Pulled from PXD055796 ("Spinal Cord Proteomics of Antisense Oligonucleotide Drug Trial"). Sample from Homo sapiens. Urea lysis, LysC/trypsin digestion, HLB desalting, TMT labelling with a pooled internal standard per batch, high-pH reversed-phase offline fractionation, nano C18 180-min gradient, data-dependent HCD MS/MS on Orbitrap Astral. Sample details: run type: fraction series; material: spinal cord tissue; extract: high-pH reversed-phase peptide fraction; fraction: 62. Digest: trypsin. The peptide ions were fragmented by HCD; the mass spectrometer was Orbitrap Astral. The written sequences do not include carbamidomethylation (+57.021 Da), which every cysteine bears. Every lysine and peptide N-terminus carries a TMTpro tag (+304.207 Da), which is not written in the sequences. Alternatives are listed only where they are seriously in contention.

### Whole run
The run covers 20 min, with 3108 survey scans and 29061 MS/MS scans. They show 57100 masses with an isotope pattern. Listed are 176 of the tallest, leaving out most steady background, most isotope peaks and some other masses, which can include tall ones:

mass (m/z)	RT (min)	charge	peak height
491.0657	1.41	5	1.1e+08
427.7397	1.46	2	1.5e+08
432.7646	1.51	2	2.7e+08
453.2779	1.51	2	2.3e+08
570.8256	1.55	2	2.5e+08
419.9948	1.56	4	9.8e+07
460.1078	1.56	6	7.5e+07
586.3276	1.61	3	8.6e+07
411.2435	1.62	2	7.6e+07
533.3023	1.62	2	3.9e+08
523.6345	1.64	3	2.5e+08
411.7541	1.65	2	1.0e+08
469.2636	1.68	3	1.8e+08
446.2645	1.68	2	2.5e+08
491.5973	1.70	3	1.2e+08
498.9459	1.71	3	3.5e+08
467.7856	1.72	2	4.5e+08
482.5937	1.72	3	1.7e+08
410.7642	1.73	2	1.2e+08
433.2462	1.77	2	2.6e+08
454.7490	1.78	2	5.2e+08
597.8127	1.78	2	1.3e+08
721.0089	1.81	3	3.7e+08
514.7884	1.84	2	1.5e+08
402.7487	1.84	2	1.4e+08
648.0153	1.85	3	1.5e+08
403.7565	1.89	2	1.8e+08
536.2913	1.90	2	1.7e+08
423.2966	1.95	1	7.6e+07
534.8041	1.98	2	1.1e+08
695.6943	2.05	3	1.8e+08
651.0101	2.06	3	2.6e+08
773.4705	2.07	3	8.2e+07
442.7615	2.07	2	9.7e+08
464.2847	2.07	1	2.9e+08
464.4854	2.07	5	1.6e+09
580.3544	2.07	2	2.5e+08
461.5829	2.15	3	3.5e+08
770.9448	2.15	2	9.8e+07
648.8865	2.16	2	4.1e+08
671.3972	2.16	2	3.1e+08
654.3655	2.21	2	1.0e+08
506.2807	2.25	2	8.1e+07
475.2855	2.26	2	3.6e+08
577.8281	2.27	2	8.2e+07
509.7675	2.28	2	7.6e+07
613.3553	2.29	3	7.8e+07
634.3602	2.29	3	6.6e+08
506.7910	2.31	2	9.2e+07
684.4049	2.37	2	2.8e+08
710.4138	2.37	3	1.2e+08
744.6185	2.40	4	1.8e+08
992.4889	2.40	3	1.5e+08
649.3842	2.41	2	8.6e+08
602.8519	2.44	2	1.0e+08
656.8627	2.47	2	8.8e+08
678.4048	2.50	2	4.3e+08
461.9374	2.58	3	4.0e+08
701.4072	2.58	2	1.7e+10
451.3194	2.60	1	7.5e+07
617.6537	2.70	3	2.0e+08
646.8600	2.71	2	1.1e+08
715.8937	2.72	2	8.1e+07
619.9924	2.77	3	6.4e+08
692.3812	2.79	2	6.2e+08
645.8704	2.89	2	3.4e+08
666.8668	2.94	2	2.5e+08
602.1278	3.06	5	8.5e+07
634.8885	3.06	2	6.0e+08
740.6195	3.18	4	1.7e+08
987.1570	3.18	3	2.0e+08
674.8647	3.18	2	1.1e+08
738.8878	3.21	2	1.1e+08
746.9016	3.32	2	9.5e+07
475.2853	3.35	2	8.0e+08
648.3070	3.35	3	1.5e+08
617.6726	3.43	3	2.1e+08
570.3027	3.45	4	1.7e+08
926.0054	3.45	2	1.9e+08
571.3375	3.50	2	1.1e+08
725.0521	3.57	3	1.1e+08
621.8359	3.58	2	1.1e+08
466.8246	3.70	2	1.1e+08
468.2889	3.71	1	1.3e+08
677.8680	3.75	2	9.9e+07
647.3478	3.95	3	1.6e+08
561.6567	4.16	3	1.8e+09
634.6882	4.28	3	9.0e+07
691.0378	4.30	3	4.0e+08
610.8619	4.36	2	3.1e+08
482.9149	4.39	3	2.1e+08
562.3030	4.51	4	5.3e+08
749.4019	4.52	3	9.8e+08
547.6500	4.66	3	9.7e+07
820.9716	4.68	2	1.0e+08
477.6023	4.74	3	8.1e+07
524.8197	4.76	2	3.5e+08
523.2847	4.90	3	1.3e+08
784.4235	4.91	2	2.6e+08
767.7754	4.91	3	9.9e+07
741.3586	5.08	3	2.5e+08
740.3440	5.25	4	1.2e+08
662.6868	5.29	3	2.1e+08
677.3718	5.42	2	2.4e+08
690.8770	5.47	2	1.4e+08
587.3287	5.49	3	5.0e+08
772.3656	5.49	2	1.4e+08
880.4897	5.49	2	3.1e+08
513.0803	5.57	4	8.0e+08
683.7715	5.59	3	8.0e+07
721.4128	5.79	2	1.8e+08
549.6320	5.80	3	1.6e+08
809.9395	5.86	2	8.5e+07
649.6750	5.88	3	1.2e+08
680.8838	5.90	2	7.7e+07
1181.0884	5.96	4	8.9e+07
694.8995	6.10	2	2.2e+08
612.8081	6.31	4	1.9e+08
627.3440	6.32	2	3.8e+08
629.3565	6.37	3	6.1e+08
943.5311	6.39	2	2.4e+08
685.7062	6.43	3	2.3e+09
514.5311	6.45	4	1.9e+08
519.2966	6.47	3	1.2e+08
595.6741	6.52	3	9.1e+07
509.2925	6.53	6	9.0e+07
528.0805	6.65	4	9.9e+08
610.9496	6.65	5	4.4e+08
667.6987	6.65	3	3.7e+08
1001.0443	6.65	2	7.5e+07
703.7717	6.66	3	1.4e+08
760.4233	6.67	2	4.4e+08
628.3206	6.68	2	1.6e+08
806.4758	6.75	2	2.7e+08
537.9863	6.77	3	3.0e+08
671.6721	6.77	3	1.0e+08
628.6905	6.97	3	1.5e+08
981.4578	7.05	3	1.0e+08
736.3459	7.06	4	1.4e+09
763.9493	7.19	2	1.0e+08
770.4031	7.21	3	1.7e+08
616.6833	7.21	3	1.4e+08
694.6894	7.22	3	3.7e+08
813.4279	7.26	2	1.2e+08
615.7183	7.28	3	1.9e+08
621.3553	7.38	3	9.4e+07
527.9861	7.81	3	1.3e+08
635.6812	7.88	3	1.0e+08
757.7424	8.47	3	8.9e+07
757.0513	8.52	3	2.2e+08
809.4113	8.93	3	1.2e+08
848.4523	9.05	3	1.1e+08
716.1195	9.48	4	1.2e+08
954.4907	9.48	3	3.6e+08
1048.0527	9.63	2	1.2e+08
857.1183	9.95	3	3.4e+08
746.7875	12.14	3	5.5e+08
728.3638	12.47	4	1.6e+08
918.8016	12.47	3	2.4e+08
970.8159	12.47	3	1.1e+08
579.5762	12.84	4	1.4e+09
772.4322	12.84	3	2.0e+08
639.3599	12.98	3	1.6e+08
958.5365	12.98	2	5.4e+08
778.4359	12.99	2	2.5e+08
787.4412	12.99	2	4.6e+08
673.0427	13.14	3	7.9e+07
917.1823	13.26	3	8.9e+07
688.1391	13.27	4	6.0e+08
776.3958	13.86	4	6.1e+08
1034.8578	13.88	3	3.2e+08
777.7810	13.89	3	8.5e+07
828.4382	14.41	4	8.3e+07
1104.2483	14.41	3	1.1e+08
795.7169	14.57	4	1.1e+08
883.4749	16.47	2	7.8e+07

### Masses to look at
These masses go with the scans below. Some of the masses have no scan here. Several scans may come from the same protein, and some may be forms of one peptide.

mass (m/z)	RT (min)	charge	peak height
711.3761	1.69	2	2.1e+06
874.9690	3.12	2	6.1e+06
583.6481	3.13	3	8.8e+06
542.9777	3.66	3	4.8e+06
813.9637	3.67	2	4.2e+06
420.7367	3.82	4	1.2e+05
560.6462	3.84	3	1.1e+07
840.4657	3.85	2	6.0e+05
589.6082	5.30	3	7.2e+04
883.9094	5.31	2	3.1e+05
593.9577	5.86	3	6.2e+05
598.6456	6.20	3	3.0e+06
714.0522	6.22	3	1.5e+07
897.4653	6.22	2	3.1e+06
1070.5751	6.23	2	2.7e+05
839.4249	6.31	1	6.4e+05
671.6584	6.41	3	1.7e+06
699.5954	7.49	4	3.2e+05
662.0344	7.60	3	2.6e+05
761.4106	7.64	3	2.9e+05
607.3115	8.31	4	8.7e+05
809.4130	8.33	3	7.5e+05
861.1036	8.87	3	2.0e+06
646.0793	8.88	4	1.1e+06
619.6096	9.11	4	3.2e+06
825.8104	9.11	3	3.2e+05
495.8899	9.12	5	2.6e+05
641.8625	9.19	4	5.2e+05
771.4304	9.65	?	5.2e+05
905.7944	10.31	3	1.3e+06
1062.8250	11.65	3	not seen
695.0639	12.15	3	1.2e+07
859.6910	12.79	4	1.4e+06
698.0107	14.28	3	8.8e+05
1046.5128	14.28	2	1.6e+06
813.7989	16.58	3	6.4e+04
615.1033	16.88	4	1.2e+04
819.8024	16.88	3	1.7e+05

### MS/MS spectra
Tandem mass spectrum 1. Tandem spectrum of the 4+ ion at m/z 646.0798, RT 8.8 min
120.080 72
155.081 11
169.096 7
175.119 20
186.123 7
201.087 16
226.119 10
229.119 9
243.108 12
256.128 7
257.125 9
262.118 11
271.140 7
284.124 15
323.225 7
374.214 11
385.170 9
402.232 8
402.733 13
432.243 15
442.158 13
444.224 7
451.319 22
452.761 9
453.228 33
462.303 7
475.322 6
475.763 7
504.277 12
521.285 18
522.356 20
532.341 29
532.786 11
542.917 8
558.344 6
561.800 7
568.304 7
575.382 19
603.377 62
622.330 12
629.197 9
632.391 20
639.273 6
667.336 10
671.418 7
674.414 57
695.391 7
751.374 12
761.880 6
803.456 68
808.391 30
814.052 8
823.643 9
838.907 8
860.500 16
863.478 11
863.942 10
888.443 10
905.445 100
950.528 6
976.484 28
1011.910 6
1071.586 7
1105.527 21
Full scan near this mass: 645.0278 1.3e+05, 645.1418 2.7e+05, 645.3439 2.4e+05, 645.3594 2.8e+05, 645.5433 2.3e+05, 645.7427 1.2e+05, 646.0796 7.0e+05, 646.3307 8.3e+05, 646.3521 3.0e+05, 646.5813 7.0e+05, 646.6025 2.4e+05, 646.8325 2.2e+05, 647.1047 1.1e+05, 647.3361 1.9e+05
Assignment: GLGAAEFGGAAGNVEAPGETFAQR (confident)
Protein: DNA-directed RNA polymerase II subunit GRINL1A, isoforms 4/5 (POLR2M, Q6EEV4)
Identified fragments:
120.080  Imm-F
155.081  internal-PG
169.096  internal-AP
175.119  y1
201.087  internal-AE
226.119  internal-APG
229.119  internal-VE
243.108  internal-AGN
257.125  internal-GGAA
262.118  internal-FGG
271.140  internal-GNV
284.124  internal-PGE
374.214  y3
385.170  internal-PGET
444.224  y8-H2O(2+)
453.228  y8(2+)
475.322  b2
521.285  y4
532.341  b3
575.382  a4
603.377  b4
622.330  y5
674.414  b5
751.374  y6
803.456  b6
808.391  y7
905.445  y8
950.528  b7
976.484  y9
1105.527  y10

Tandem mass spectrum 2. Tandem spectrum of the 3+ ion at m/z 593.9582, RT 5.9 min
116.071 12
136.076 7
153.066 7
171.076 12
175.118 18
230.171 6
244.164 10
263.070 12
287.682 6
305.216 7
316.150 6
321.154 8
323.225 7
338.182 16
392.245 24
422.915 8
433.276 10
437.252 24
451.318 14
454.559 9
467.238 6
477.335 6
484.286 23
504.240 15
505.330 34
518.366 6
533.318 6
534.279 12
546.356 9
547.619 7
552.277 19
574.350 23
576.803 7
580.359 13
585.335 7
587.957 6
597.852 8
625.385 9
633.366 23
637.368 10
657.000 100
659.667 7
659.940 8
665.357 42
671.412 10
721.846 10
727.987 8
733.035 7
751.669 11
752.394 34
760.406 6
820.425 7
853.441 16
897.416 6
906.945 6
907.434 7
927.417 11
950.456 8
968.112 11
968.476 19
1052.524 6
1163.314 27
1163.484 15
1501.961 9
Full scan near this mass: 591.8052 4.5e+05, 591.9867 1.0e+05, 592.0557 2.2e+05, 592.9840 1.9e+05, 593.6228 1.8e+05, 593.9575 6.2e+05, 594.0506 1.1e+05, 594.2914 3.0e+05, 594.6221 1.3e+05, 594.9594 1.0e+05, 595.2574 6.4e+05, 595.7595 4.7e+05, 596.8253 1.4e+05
Assignment: SLCM[+15.9949]DTSLDVYR (confident)
Protein: Dehydrogenase/reductase SDR family member 7 (DHRS7, Q9Y394)
Identified fragments:
136.076  Imm-Y
175.118  y1
305.216  cleaved tag
316.150  internal-SLD
321.154  y2-NH3
338.182  y2
392.245  b1
437.252  y3
477.335  a2
505.330  b2
552.277  y4
587.957  p-H2O(3+)
637.368  a3
665.357  b3
752.394  y6
853.441  y7
927.417  b5
950.456  y8-H2O
968.476  y8

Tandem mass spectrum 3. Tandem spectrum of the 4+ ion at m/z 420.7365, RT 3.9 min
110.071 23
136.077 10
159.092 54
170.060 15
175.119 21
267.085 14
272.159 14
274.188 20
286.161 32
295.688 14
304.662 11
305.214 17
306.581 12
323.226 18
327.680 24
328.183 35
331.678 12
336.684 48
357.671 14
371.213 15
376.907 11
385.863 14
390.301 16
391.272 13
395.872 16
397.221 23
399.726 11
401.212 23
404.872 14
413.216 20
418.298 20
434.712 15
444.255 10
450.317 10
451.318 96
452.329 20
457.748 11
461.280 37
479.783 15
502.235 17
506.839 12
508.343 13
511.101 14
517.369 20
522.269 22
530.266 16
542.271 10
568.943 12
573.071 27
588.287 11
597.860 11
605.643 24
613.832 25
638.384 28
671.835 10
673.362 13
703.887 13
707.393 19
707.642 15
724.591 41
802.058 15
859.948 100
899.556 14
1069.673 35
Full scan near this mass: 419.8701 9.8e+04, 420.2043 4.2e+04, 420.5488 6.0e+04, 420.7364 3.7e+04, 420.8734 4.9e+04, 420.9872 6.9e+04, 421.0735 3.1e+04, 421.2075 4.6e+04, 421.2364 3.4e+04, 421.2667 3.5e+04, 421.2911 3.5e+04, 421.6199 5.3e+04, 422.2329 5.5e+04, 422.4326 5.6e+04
Assignment: EHTIEEWK (fairly confident)
Protein: Mitogen-activated protein kinase 8 (MAPK8, P45983) (or a close relative)
Identified fragments:
110.071  Imm-H
159.092  Imm-W
286.161  b2(2+)
305.214  cleaved tag
327.680  b3-H2O(2+)
336.684  b3(2+)
451.318  y1
457.748  b5(2+)
522.269  b6(2+)

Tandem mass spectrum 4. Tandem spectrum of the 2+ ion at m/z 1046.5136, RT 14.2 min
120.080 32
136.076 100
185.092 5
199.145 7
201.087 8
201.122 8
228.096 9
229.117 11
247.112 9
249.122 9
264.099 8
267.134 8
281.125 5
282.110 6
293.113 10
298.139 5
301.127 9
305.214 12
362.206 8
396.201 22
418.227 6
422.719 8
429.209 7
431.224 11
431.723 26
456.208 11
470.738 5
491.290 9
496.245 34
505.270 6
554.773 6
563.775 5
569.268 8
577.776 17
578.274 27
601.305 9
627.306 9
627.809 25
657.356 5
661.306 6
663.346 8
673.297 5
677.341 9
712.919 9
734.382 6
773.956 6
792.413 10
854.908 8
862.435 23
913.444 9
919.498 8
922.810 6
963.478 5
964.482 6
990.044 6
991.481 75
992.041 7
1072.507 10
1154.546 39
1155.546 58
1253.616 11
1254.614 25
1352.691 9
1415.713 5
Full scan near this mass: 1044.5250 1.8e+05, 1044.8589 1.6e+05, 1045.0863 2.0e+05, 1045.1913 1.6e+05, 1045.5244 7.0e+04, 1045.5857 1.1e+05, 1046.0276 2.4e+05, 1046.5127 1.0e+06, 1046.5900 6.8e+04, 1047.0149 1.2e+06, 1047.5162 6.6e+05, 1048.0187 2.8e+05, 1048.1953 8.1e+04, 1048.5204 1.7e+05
Assignment: WGDAGAEYVVESTGVFT (confident)
Protein: Glyceraldehyde-3-phosphate dehydrogenase (GAPDH, P04406)
Identified fragments:
120.080  Imm-F
136.076  Imm-Y
249.122  y2-H2O
267.134  y2
305.214  cleaved tag
362.206  internal-YVV
491.290  b1
663.346  b3
734.382  b4
862.435  b6
991.481  b7
1154.546  b8
1253.616  b9
1352.691  b10

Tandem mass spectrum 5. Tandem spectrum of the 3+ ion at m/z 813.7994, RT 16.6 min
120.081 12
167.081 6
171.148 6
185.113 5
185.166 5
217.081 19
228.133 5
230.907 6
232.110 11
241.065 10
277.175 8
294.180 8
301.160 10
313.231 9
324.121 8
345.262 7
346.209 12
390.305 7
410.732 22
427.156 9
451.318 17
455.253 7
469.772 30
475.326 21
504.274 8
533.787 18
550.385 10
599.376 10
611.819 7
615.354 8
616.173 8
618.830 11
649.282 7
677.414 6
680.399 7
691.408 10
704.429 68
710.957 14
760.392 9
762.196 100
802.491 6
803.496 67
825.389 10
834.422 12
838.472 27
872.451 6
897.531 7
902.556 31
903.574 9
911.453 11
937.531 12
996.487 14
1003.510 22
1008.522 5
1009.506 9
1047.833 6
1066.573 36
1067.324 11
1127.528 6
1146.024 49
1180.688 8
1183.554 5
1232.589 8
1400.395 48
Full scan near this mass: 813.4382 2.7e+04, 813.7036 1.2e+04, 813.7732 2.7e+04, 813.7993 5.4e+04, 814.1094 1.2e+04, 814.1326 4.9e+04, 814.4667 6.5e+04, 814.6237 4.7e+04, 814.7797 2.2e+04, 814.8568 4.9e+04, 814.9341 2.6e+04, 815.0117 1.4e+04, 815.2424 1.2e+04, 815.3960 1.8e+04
Assignment: LGFSEVELVQMVVD[-18.0106]GVK (fairly confident)
Protein: Creatine kinase B-type (CKB, P12277)
Identified fragments:
120.081  Imm-F
390.305  a1
451.318  y1
475.326  b2
550.385  y2
691.408  b4-H2O
704.429  y4
803.496  y5
838.472  b5
902.556  y6
937.531  b6
1066.573  b7

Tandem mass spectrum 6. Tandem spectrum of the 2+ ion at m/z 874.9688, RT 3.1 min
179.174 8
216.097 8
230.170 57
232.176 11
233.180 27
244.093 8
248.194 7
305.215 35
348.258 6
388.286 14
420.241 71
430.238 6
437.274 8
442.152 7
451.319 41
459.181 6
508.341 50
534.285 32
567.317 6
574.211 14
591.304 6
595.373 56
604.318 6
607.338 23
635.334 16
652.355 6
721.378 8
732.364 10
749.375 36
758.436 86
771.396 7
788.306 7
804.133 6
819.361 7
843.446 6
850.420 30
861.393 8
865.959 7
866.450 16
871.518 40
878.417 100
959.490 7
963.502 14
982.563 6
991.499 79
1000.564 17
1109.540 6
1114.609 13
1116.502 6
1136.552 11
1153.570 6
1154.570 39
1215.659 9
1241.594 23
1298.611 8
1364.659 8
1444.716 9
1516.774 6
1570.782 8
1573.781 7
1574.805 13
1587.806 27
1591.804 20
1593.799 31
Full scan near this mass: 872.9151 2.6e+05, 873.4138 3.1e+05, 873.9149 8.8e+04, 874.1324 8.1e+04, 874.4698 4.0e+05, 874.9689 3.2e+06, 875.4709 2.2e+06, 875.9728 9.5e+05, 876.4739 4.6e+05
Assignment: DNTNEIYSGK (confident)
Protein: Integrin beta-1 (ITGB1, P05556)
Identified fragments:
216.097  internal-NT
244.093  internal-NE
305.215  cleaved tag
420.241  b1
451.319  y1
459.181  internal-NTNE
508.341  y2
534.285  b2
595.373  y3
607.338  a3
635.334  b3
721.378  a4
749.375  b4
758.436  y4
850.420  a5
861.393  b5-NH3
865.959  p-H2O(2+)
866.450  p-NH3(2+)
871.518  y5
878.417  b5
963.502  a6
982.563  y6-H2O
991.499  b6
1000.564  y6
1114.609  y7
1136.552  b7-H2O
1154.570  b7
1215.659  y8
1241.594  b8
1298.611  b9

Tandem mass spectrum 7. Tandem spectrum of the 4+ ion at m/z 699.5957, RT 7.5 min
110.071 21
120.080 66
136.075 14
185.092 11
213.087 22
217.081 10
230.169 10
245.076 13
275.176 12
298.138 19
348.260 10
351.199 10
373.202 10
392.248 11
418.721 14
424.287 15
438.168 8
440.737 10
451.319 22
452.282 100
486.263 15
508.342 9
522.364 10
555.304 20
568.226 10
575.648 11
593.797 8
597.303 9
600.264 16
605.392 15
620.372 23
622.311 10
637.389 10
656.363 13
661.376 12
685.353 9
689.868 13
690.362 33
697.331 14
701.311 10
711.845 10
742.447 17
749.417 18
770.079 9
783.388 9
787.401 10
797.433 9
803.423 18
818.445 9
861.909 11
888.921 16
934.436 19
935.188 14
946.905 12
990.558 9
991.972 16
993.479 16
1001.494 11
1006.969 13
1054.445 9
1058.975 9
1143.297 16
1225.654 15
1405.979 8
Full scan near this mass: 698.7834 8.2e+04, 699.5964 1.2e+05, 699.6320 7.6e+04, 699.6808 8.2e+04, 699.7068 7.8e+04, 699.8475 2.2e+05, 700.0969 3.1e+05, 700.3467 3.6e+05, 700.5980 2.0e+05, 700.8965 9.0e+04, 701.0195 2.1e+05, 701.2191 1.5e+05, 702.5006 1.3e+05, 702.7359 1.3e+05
Assignment: FPAEDEFPDLSAHN[+0.9840]NHM[+15.9949]AK (tentative); else FPAEDEFPDLSAHNN[+0.9840]HM[+15.9949]AK (doubtful)
Protein: Creatine kinase B-type (CKB, P12277), if the peptide is right
Identified fragments under the best match:
110.071  Imm-H
120.080  Imm-F
298.138  internal-PAE
424.287  a1
451.319  y1
452.282  b1
605.392  y3-CH4SO
620.372  b3
622.311  y8(2+)
742.447  y4-CH4SO
749.417  b4
993.479  b6

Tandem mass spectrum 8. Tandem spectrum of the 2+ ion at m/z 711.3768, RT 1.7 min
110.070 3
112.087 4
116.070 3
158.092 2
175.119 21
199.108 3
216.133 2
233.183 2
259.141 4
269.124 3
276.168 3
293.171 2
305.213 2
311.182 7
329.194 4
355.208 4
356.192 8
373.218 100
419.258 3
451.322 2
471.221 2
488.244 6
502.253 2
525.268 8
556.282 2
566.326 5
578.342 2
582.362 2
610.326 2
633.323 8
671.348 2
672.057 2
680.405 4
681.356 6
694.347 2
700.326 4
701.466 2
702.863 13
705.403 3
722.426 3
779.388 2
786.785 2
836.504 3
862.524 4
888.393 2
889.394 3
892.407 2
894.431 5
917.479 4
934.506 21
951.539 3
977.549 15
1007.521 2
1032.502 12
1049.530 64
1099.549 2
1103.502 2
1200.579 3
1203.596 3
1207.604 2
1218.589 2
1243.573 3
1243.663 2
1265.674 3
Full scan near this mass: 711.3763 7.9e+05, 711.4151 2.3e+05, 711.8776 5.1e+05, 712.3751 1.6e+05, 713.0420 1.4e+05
Assignment: NFRPDDPTR (confident)
Protein: Dynamin-2 (DNM2, P50570)
Identified fragments:
112.087  Imm-R-NH3
158.092  y1-NH3
175.119  y1
199.108  internal-PT
259.141  y2-NH3
276.168  y2
305.213  cleaved tag
355.208  y3-H2O
356.192  y3-NH3
373.218  y3
419.258  b1
471.221  y4-NH3
488.244  y4
502.253  y8(2+)
525.268  b6(2+)
566.326  b2
700.326  y6
702.863  p-NH3(2+)
705.403  b3-NH3
722.426  b3
917.479  b5-NH3
934.506  b5
1032.502  b6-NH3
1049.530  b6

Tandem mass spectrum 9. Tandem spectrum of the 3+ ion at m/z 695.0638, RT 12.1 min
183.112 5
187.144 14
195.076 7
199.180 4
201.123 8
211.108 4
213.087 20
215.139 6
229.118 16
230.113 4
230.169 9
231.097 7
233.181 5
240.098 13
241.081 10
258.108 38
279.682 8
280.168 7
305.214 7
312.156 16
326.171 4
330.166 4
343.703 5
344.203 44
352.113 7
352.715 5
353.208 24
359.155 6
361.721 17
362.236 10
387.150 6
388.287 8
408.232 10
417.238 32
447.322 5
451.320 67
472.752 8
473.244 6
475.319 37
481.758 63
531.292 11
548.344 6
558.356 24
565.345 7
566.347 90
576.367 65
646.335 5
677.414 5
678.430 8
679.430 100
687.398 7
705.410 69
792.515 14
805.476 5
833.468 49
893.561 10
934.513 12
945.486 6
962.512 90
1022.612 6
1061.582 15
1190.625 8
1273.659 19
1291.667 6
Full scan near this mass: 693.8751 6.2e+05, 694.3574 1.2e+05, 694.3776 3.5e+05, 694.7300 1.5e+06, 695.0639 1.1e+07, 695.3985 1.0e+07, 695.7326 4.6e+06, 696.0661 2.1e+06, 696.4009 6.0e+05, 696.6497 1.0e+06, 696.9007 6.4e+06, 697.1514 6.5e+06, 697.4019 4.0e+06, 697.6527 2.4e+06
Assignment: GLTEQEVETILDK (confident)
Protein: Cullin-3 (CUL3, Q13618)
Identified fragments:
187.144  internal-LT-CO
201.123  internal-EV-CO
211.108  internal-EV-H2O
213.087  internal-TE-H2O
215.139  internal-LT
229.118  internal-EV
230.113  internal-EQ-CO
231.097  internal-TE
240.098  internal-EQ-H2O
258.108  internal-EQ
305.214  cleaved tag
312.156  internal-VET-H2O
330.166  internal-VET
359.155  internal-TEQ
362.236  b1
387.150  internal-EQE
447.322  a2
451.320  y1
475.319  b2
558.356  b3-H2O
566.347  y2
576.367  b3
677.414  a4
679.430  y3
687.398  b4-H2O
705.410  b4
792.515  y4
805.476  a5
833.468  b5
893.561  y5
934.513  a6
945.486  b6-NH3
962.512  b6
1022.612  y6
1061.582  b7
1190.625  b8
1273.659  b9-H2O
1291.667  b9

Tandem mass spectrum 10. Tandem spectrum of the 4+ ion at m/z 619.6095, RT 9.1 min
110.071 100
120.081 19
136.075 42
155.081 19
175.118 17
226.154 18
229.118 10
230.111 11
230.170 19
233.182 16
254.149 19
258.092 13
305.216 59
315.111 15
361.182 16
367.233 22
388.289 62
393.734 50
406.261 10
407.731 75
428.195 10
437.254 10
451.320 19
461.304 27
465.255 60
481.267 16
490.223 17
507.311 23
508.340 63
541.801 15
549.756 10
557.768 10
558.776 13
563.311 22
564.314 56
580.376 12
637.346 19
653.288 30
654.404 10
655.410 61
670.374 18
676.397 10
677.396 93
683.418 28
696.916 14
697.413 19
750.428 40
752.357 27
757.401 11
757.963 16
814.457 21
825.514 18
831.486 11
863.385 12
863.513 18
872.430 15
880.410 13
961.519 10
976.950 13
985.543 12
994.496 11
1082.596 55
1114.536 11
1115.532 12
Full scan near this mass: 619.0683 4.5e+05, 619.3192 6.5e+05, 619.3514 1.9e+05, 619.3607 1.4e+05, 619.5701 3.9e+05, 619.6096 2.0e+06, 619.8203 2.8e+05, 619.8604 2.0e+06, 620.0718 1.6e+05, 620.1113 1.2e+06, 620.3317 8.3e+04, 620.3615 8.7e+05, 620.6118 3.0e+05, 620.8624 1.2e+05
Assignment: CVLHFKPCGLFGK (confident)
Protein: Oxysterol-binding protein-related protein 2 (OSBPL2, Q9H1P3)
Identified fragments:
110.071  Imm-H
120.081  Imm-F
258.092  internal-PC
305.216  cleaved tag
315.111  internal-PCG
407.731  b4(2+)
428.195  internal-PCGL
437.254  a1
451.320  y1
481.267  b5(2+)
508.340  y2
541.801  y7(2+)
564.314  b2
580.376  internal-FK
655.410  y3
677.396  b3
697.413  b6(2+)
814.457  b4
825.514  y5
831.486  y9(2+)
961.519  b5
985.543  y6
1082.596  y7

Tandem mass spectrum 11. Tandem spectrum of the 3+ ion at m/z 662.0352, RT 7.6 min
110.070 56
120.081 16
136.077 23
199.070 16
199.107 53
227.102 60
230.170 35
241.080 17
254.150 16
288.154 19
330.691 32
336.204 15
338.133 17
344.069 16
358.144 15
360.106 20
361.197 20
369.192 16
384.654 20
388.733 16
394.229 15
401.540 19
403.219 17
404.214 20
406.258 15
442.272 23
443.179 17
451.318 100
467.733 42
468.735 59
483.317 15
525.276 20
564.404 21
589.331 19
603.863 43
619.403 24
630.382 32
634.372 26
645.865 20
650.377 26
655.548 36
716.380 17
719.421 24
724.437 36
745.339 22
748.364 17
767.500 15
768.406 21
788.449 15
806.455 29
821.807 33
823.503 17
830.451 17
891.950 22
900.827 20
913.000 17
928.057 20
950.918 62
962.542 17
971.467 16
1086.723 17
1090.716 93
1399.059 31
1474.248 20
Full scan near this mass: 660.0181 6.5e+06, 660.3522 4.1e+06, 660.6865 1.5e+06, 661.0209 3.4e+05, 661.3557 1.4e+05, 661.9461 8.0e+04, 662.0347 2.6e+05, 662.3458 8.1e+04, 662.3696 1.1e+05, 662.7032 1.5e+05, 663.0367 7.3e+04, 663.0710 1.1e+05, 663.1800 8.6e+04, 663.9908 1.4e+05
Assignment: ELTASEPEVCIK (confident)
Protein: Isoform PDE4B3 of 3',5'-cyclic-AMP phosphodiesterase 4B (PDE4B, Q07343-3)
Identified fragments:
406.258  a1
451.318  y1
564.404  y2
630.382  b3-H2O
719.421  b4
724.437  y3
788.449  b5-H2O
806.455  b5
823.503  y4

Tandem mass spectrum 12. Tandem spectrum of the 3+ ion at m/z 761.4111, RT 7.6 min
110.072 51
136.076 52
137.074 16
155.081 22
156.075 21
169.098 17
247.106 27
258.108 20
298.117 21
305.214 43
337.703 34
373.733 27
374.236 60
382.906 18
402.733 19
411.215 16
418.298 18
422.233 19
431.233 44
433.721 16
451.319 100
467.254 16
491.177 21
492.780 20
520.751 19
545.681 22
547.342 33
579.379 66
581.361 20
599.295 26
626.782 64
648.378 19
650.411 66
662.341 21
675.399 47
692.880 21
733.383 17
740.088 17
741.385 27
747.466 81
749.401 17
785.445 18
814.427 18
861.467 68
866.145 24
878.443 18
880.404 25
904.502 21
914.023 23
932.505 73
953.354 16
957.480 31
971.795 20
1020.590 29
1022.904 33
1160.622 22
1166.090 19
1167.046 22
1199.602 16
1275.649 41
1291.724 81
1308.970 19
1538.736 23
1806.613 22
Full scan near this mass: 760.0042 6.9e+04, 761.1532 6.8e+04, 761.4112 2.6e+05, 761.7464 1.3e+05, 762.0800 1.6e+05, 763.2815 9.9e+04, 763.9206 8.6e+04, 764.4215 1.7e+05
Assignment: LEQGQ[+0.9840]AIDDLM[+15.9949]PAQK (fairly confident)
Protein: Creatine kinase B-type (CKB, P12277)
Identified fragments:
258.108  internal-GQ[+0.9840]A
305.214  cleaved tag
374.236  y4(2+)
418.298  b1
451.319  y1
491.177  internal-DDLM[+15.9949]
547.342  b2
579.379  y2
650.411  y3
675.399  b3
747.466  y4
861.467  b5
904.502  a6
932.505  b6
1160.622  b8
1275.649  b9

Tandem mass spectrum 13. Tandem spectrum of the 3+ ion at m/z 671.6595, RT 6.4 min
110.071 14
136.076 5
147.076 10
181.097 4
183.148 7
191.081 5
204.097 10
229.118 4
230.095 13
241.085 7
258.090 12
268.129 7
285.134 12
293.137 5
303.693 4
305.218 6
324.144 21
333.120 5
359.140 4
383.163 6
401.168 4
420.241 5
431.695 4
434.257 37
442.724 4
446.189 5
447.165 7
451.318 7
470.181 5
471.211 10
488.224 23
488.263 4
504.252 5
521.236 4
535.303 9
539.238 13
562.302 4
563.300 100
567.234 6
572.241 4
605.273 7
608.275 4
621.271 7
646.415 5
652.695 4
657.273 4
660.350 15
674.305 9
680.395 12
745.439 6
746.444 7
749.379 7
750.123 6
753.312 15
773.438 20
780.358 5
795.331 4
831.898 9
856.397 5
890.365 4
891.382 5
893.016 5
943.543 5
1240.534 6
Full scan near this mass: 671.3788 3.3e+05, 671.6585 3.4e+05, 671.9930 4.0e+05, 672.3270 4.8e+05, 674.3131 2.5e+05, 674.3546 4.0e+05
Assignment: EEPIPCTAHWHFGQ (confident)
Protein: Ribosyldihydronicotinamide dehydrogenase [quinone] (NQO2, P16083)
Identified fragments:
110.071  Imm-H
147.076  y1
204.097  y2
230.095  internal-PC-CO
258.090  internal-PC
285.134  internal-HF
324.144  internal-HW
333.120  internal-CTA
359.140  internal-PCT
434.257  b1
470.181  internal-CTAH
471.211  internal-WHF
488.224  y4
535.303  a2
563.300  b2
567.234  internal-PCTAH
572.241  y9(2+)
608.275  internal-HWHF
657.273  y5-NH3
660.350  b3
674.305  y5
745.439  a4
753.312  internal-PCTAHW
773.438  b4
831.898  b11(2+)
1240.534  y10

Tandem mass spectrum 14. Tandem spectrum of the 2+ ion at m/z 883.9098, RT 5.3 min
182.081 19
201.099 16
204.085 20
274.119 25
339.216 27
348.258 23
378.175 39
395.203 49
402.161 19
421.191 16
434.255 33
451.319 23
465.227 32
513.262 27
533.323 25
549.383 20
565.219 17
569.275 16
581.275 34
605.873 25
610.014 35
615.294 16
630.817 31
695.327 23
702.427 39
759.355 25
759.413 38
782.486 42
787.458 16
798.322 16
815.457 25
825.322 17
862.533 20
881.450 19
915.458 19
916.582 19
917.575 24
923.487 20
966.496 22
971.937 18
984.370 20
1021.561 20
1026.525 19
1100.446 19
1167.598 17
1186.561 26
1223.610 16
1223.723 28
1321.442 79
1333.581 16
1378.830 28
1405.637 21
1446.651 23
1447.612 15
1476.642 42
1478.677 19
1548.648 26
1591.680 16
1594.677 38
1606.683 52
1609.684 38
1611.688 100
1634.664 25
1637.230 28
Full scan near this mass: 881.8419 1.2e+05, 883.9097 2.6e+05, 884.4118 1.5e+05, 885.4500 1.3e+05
Assignment: EVYSWGCGEYGR (fairly confident)
Protein: Serine/threonine-protein kinase Nek9 (NEK9, Q8TD19)
Identified fragments:
378.175  y3-NH3
395.203  y3
434.255  b1
533.323  b2
581.275  y5
798.322  y7
1026.525  b6
1186.561  b7
1333.581  y11

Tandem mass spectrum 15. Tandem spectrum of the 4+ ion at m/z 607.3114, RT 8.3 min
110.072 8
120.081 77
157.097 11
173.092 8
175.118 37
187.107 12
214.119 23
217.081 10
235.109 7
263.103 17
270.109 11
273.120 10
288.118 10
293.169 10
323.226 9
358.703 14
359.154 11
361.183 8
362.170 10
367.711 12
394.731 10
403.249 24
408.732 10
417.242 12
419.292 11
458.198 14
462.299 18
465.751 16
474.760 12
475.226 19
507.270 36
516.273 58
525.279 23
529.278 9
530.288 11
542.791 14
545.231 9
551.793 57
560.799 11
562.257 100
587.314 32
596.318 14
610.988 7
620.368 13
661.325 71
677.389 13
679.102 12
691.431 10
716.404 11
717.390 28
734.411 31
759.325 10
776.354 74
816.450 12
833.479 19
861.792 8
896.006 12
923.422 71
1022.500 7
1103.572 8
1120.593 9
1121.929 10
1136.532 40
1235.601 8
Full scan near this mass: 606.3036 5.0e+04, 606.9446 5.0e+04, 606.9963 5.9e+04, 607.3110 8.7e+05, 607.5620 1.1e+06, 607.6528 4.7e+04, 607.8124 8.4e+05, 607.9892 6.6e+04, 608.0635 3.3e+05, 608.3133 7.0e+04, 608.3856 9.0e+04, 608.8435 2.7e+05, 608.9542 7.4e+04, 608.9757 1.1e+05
Assignment: R[+0.9840]GTGGVDTAAVGGVFDVSNADR (fairly confident)
Protein: Creatine kinase B-type (CKB, P12277)
Identified fragments:
120.081  Imm-F
157.097  internal-GV
173.092  internal-TA
175.118  y1
187.107  internal-VS
214.119  internal-GGV
217.081  internal-DT
235.109  internal-FD-CO
263.103  internal-FD
270.109  internal-DTA-H2O
273.120  y2-NH3
288.118  internal-DTA
358.703  b5-H2O(2+)
359.154  internal-DTAA
361.183  y3
362.170  internal-VFD
367.711  b5(2+)
408.732  b6-NH3(2+)
417.242  b6(2+)
458.198  y4-NH3
462.299  b1
465.751  b7-H2O(2+)
474.760  b7(2+)
475.226  y4
516.273  b8-H2O(2+)
525.279  b8(2+)
545.231  y5-NH3
551.793  b9-H2O(2+)
560.799  b9(2+)
562.257  y5
587.314  b10-H2O(2+)
596.318  b10(2+)
620.368  b3
661.325  y6
677.389  b4
716.404  b5-H2O
717.390  b5-NH3
734.411  b5
759.325  y7-NH3
776.354  y7
816.450  b6-NH3
833.479  b6
923.422  y8
1103.572  b9-NH3
1120.593  b9
1136.532  y11
1235.601  y12

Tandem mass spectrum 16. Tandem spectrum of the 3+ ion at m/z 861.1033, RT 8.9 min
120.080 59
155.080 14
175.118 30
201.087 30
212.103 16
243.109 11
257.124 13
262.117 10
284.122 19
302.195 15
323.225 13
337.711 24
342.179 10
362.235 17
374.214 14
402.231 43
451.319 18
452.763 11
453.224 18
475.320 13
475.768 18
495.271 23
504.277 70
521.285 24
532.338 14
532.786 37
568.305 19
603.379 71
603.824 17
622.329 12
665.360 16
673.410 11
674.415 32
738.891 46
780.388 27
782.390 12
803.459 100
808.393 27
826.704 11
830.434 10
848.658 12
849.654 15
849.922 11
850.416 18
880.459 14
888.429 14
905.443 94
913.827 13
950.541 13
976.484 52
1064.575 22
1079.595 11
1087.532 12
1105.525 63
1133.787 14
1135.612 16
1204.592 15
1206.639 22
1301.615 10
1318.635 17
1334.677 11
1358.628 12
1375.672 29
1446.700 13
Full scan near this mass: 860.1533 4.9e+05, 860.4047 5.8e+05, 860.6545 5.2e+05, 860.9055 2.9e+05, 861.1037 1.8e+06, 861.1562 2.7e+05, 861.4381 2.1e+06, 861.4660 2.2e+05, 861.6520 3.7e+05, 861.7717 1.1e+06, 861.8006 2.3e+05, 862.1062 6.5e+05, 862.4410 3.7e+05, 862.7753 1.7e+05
The same neutral mass as scan 1, in a different charge state and at about the same time. Recurring here: scan 1's y3, y4, y5, y7, y8, y8(2+), y9 and y10.
Assignment: GLGAAEFGGAAGNVEAPGETFAQR (confident)
Protein: DNA-directed RNA polymerase II subunit GRINL1A, isoforms 4/5 (POLR2M, Q6EEV4)
Identified fragments:
120.080  Imm-F
155.080  internal-PG
175.118  y1
201.087  internal-AE
243.109  internal-AGN
257.124  internal-GGAA
262.117  internal-FGG
284.122  internal-PGE
342.179  internal-AGNV
362.235  b1
374.214  y3
453.224  y8(2+)
475.320  b2
521.285  y4
532.338  b3
603.379  b4
622.329  y5
674.415  b5
803.459  b6
808.393  y7
888.429  y8-NH3
905.443  y8
976.484  y9
1064.575  b9
1087.532  y10-H2O
1105.525  y10
1135.612  b10
1204.592  y11
1206.639  b11
1301.615  y12-NH3
1318.635  y12
1358.628  y13-NH3
1375.672  y13
1446.700  y14

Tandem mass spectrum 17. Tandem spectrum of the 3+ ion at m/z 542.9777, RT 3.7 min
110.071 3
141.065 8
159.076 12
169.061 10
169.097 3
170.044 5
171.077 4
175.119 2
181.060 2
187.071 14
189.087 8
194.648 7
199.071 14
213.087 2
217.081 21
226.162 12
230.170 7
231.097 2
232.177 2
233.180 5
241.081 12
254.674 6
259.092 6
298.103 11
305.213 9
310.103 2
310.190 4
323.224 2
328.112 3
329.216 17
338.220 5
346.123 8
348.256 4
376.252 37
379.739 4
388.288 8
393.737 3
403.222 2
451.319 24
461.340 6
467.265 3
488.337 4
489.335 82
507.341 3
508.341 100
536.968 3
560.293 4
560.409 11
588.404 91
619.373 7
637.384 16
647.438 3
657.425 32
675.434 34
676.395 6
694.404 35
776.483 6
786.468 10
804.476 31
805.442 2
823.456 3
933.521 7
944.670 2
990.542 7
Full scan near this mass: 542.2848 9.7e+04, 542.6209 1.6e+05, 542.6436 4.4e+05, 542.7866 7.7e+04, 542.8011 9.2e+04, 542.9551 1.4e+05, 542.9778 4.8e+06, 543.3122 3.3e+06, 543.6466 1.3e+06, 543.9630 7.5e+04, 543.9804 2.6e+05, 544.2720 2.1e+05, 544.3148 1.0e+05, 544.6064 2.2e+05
Assignment: ALVSEEGEGK (confident)
Protein: Cullin-3 (CUL3, Q13618)
Identified fragments:
159.076  internal-EG-CO
169.061  internal-EG-H2O
187.071  internal-EG
189.087  internal-SE-CO
199.071  internal-SE-H2O
217.081  internal-SE
226.162  y1(2+)
231.097  internal-EE-CO
241.081  internal-EE-H2O
254.674  y2(2+)
259.092  internal-EE
305.213  cleaved tag
310.190  y3-H2O(2+)
328.112  internal-SEE-H2O
346.123  internal-SEE
348.256  a1
376.252  b1
403.222  y5-H2O(2+)
451.319  y1
461.340  a2
489.335  b2
508.341  y2
536.968  p-H2O(3+)
560.409  a3
588.404  b3
619.373  y3-H2O
637.384  y3
647.438  a4
657.425  b4-H2O
675.434  b4
676.395  y4-H2O
694.404  y4
776.483  a5
786.468  b5-H2O
804.476  b5
805.442  y5-H2O
933.521  b6
990.542  b7

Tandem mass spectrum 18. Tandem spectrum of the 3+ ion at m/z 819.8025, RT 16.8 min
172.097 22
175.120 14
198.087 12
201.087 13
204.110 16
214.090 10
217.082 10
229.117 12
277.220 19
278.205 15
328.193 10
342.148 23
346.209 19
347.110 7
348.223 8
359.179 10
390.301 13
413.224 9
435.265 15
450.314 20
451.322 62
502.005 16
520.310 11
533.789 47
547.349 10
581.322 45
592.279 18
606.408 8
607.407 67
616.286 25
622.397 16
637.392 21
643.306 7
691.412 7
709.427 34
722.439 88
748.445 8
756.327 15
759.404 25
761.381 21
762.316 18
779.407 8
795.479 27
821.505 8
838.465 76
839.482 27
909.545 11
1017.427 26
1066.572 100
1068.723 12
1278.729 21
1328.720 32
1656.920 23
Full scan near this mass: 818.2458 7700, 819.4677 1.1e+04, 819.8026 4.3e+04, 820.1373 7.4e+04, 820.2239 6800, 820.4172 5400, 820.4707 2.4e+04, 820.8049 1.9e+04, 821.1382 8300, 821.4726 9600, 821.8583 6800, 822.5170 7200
Compared with scan 5, this peptide measures about 18.01 Da heavier. Recurring here: scan 5's b5, b7 and y1. Moved by the same mass: scan 5's y4 to 722.439, y5 to 821.505.
Assignment: LGFSEVELVQMVVDGVK (confident)
Protein: Creatine kinase B-type (CKB, P12277)
Identified fragments:
217.082  internal-SE
229.117  internal-EV
390.301  a1
451.322  y1
607.407  y3
622.397  b3
691.412  b4-H2O
709.427  b4
722.439  y4
821.505  y5
838.465  b5
1066.572  b7
1278.729  b9

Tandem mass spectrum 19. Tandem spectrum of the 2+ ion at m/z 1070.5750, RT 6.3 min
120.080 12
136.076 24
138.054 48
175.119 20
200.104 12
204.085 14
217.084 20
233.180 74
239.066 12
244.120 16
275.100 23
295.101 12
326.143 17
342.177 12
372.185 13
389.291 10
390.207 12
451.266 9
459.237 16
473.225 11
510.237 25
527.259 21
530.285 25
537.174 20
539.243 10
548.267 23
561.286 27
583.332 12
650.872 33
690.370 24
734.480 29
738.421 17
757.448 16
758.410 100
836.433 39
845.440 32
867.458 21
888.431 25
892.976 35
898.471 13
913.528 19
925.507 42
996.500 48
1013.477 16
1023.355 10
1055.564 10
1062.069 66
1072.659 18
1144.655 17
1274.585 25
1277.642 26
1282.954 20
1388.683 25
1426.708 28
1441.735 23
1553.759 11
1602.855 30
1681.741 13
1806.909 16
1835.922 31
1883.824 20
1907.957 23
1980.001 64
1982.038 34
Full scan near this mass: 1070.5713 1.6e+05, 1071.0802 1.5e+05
Assignment: EKYDEEISSLYR (confident)
Protein: Kinesin heavy chain isoform 5C (KIF5C, O60282)
Identified fragments:
136.076  Imm-Y
175.119  y1
451.266  y3
738.421  y6
758.410  b7(2+)
836.433  b9-H2O(2+)
845.440  b9(2+)
867.458  y7
892.976  b10-H2O(2+)
996.500  y8
1062.069  p-NH3(2+)
1144.655  b4
1274.585  y10
1602.855  b8

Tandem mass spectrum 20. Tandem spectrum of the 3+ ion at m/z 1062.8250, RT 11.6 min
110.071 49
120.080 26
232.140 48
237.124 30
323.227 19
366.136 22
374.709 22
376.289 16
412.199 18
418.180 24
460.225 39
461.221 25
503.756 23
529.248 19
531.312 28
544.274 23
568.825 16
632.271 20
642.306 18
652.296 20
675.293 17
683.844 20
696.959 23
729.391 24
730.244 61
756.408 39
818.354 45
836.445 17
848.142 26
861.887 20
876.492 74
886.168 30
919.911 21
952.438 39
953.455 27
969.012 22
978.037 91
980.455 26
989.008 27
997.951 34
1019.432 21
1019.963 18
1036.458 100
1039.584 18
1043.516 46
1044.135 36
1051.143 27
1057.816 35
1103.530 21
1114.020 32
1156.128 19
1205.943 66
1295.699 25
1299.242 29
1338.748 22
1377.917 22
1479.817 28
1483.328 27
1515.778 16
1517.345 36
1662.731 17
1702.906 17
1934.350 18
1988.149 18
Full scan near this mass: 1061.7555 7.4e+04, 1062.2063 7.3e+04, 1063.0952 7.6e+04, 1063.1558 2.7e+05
Assignment: VSCGDEFTIAATDDNHIFAWGN[+0.9840]GGNGR (tentative); else VSCGDEFTIAATDDNHIFAWGNGGN[+0.9840]GR (doubtful)
Protein: Serine/threonine-protein kinase Nek9 (NEK9, Q8TD19), if the peptide is right
Identified fragments under the best match:
110.071  Imm-H
120.080  Imm-F
232.140  y2
376.289  a1
460.225  y5
632.271  y7
818.354  y8
952.438  b6
1019.432  y10-NH3
1036.458  y10

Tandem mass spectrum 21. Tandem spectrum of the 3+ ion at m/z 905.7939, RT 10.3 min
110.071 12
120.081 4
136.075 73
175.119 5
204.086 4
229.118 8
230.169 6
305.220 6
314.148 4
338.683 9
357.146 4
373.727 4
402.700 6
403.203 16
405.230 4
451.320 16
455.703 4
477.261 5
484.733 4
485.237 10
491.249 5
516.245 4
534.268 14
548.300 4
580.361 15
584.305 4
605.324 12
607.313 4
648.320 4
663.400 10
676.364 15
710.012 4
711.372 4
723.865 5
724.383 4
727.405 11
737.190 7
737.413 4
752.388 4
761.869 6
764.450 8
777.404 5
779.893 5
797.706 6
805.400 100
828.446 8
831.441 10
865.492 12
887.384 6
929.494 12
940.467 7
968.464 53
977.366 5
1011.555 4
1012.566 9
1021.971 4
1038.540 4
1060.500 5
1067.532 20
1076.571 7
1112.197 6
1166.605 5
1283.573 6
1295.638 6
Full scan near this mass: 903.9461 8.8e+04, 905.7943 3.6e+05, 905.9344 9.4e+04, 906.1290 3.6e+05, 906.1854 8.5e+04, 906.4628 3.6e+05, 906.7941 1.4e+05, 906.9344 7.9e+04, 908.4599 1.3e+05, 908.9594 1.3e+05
Assignment: GDAGAEYVVESTGVFTTM[+15.9949]EK (confident)
Protein: Glyceraldehyde-3-phosphate dehydrogenase (GAPDH, P04406)
Identified fragments:
120.081  Imm-F
136.075  Imm-Y
229.118  internal-VE
451.320  y1
477.261  b2
491.249  internal-EYVV
548.300  b3
580.361  y2
605.324  b4
663.400  y3-CH4SO
676.364  b5
727.405  y3
764.450  y4-CH4SO
777.404  a6
805.400  b6
828.446  y4
865.492  y5-CH4SO
929.494  y5
940.467  a7
968.464  b7
1012.566  y6-CH4SO
1067.532  b8
1076.571  y6
1166.605  b9
1295.638  b10

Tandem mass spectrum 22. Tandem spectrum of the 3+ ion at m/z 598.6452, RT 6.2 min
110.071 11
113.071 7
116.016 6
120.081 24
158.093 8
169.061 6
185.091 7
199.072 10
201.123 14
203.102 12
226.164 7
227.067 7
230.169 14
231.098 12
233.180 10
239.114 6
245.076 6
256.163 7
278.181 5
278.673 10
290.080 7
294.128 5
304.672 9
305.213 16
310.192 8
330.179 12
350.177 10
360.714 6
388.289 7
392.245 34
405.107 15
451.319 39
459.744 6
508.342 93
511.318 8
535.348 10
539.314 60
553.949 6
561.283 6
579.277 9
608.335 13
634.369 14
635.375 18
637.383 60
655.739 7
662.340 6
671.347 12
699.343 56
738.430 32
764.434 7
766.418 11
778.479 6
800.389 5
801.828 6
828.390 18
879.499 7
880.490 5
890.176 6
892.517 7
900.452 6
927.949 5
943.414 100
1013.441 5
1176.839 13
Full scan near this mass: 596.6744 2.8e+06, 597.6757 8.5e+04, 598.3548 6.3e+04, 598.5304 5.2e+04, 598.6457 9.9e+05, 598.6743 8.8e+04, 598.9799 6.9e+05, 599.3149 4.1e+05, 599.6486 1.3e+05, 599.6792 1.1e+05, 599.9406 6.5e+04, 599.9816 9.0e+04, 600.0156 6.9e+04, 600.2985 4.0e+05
Assignment: SFCEDLTEGK (confident)
Protein: Geranylgeranyl pyrophosphate synthase (GGPS1, O95749)
Identified fragments:
120.081  Imm-F
203.102  internal-TE-CO
226.164  y1(2+)
227.067  internal-ED-H2O
231.098  internal-TE
245.076  internal-ED
290.080  internal-CE
305.213  cleaved tag
310.192  y3-H2O(2+)
360.714  y4-H2O(2+)
392.245  b1
405.107  internal-CED
451.319  y1
508.342  y2
511.318  a2
539.314  b2
637.383  y3
671.347  a3
699.343  b3
738.430  y4
800.389  a4
828.390  b4
943.414  b5

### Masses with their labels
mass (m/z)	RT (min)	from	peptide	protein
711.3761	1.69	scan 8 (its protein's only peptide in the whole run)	NFRPDDPTR	DNM2 (rests on one peptide)
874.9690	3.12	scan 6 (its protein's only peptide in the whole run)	DNTNEIYSGK	ITGB1 (rests on one peptide)
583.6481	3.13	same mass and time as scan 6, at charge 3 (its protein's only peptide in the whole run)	DNTNEIYSGK	ITGB1 (rests on one peptide)
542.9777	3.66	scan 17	ALVSEEGEGK	CUL3
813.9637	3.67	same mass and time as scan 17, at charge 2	ALVSEEGEGK	CUL3
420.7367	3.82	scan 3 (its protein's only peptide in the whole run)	EHTIEEWK	MAPK8 (or a close relative) (rests on one peptide)
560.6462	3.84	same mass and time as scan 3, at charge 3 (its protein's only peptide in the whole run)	EHTIEEWK	MAPK8 (or a close relative) (rests on one peptide)
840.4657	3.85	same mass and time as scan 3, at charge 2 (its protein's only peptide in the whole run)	EHTIEEWK	MAPK8 (or a close relative) (rests on one peptide)
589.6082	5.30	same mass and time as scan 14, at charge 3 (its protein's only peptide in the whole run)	EVYSWGCGEYGR	NEK9 (rests on one peptide)
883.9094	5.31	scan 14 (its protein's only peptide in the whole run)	EVYSWGCGEYGR	NEK9 (rests on one peptide)
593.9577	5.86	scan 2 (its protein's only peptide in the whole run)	SLCM[+15.9949]DTSLDVYR	DHRS7 (rests on one peptide)
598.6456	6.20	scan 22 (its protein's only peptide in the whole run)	SFCEDLTEGK	GGPS1 (rests on one peptide)
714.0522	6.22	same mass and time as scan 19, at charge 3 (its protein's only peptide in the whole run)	EKYDEEISSLYR	KIF5C (rests on one peptide)
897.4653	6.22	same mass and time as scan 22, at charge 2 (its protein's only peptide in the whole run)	SFCEDLTEGK	GGPS1 (rests on one peptide)
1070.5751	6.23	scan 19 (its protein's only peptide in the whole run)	EKYDEEISSLYR	KIF5C (rests on one peptide)
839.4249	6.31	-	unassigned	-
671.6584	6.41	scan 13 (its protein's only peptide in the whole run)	EEPIPCTAHWHFGQ	NQO2 (rests on one peptide)
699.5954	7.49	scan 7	FPAEDEFPDLSAHN[+0.9840]NHM[+15.9949]AK (only a guess)	CKB, if the peptide is right
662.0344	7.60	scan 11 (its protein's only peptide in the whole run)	ELTASEPEVCIK	PDE4B (rests on one peptide)
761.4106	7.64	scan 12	LEQGQ[+0.9840]AIDDLM[+15.9949]PAQK	CKB
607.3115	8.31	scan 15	R[+0.9840]GTGGVDTAAVGGVFDVSNADR	CKB
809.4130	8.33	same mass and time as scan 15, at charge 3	R[+0.9840]GTGGVDTAAVGGVFDVSNADR	CKB
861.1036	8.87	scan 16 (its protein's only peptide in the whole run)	GLGAAEFGGAAGNVEAPGETFAQR	POLR2M (rests on one peptide)
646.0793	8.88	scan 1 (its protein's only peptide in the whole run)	GLGAAEFGGAAGNVEAPGETFAQR	POLR2M (rests on one peptide)
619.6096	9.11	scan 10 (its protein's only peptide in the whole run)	CVLHFKPCGLFGK	OSBPL2 (rests on one peptide)
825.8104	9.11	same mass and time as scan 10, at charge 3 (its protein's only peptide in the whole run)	CVLHFKPCGLFGK	OSBPL2 (rests on one peptide)
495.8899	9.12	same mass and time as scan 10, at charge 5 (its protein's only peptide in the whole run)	CVLHFKPCGLFGK	OSBPL2 (rests on one peptide)
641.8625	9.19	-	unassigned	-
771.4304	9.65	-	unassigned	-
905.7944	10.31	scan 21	GDAGAEYVVESTGVFTTM[+15.9949]EK	GAPDH
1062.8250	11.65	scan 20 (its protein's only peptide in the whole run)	VSCGDEFTIAATDDNHIFAWGN[+0.9840]GGNGR (uncertain)	NEK9, if the peptide is right (rests on one peptide)
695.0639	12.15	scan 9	GLTEQEVETILDK	CUL3
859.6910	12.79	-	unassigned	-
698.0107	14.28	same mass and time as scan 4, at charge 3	WGDAGAEYVVESTGVFT	GAPDH
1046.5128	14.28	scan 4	WGDAGAEYVVESTGVFT	GAPDH
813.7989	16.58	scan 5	LGFSEVELVQMVVD[-18.0106]GVK	CKB
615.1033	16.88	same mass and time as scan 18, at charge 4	LGFSEVELVQMVVDGVK	CKB
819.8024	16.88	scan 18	LGFSEVELVQMVVDGVK	CKB

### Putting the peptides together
- Scans 4 and 21: 2 peptides of Glyceraldehyde-3-phosphate dehydrogenase (GAPDH, P04406). These scans cover residues 87-107 of its 335 residues.
- Scans 5, 12, 15 and 18: 3 peptides of Creatine kinase B-type (CKB, P12277). These scans cover residues 320-358 and 367-381 of its 381 residues. Scan 7 may belong here too.
- Scans 9 and 17: 2 peptides of Cullin-3 (CUL3, Q13618). These scans cover residues 327-336 and 402-414 of its 768 residues.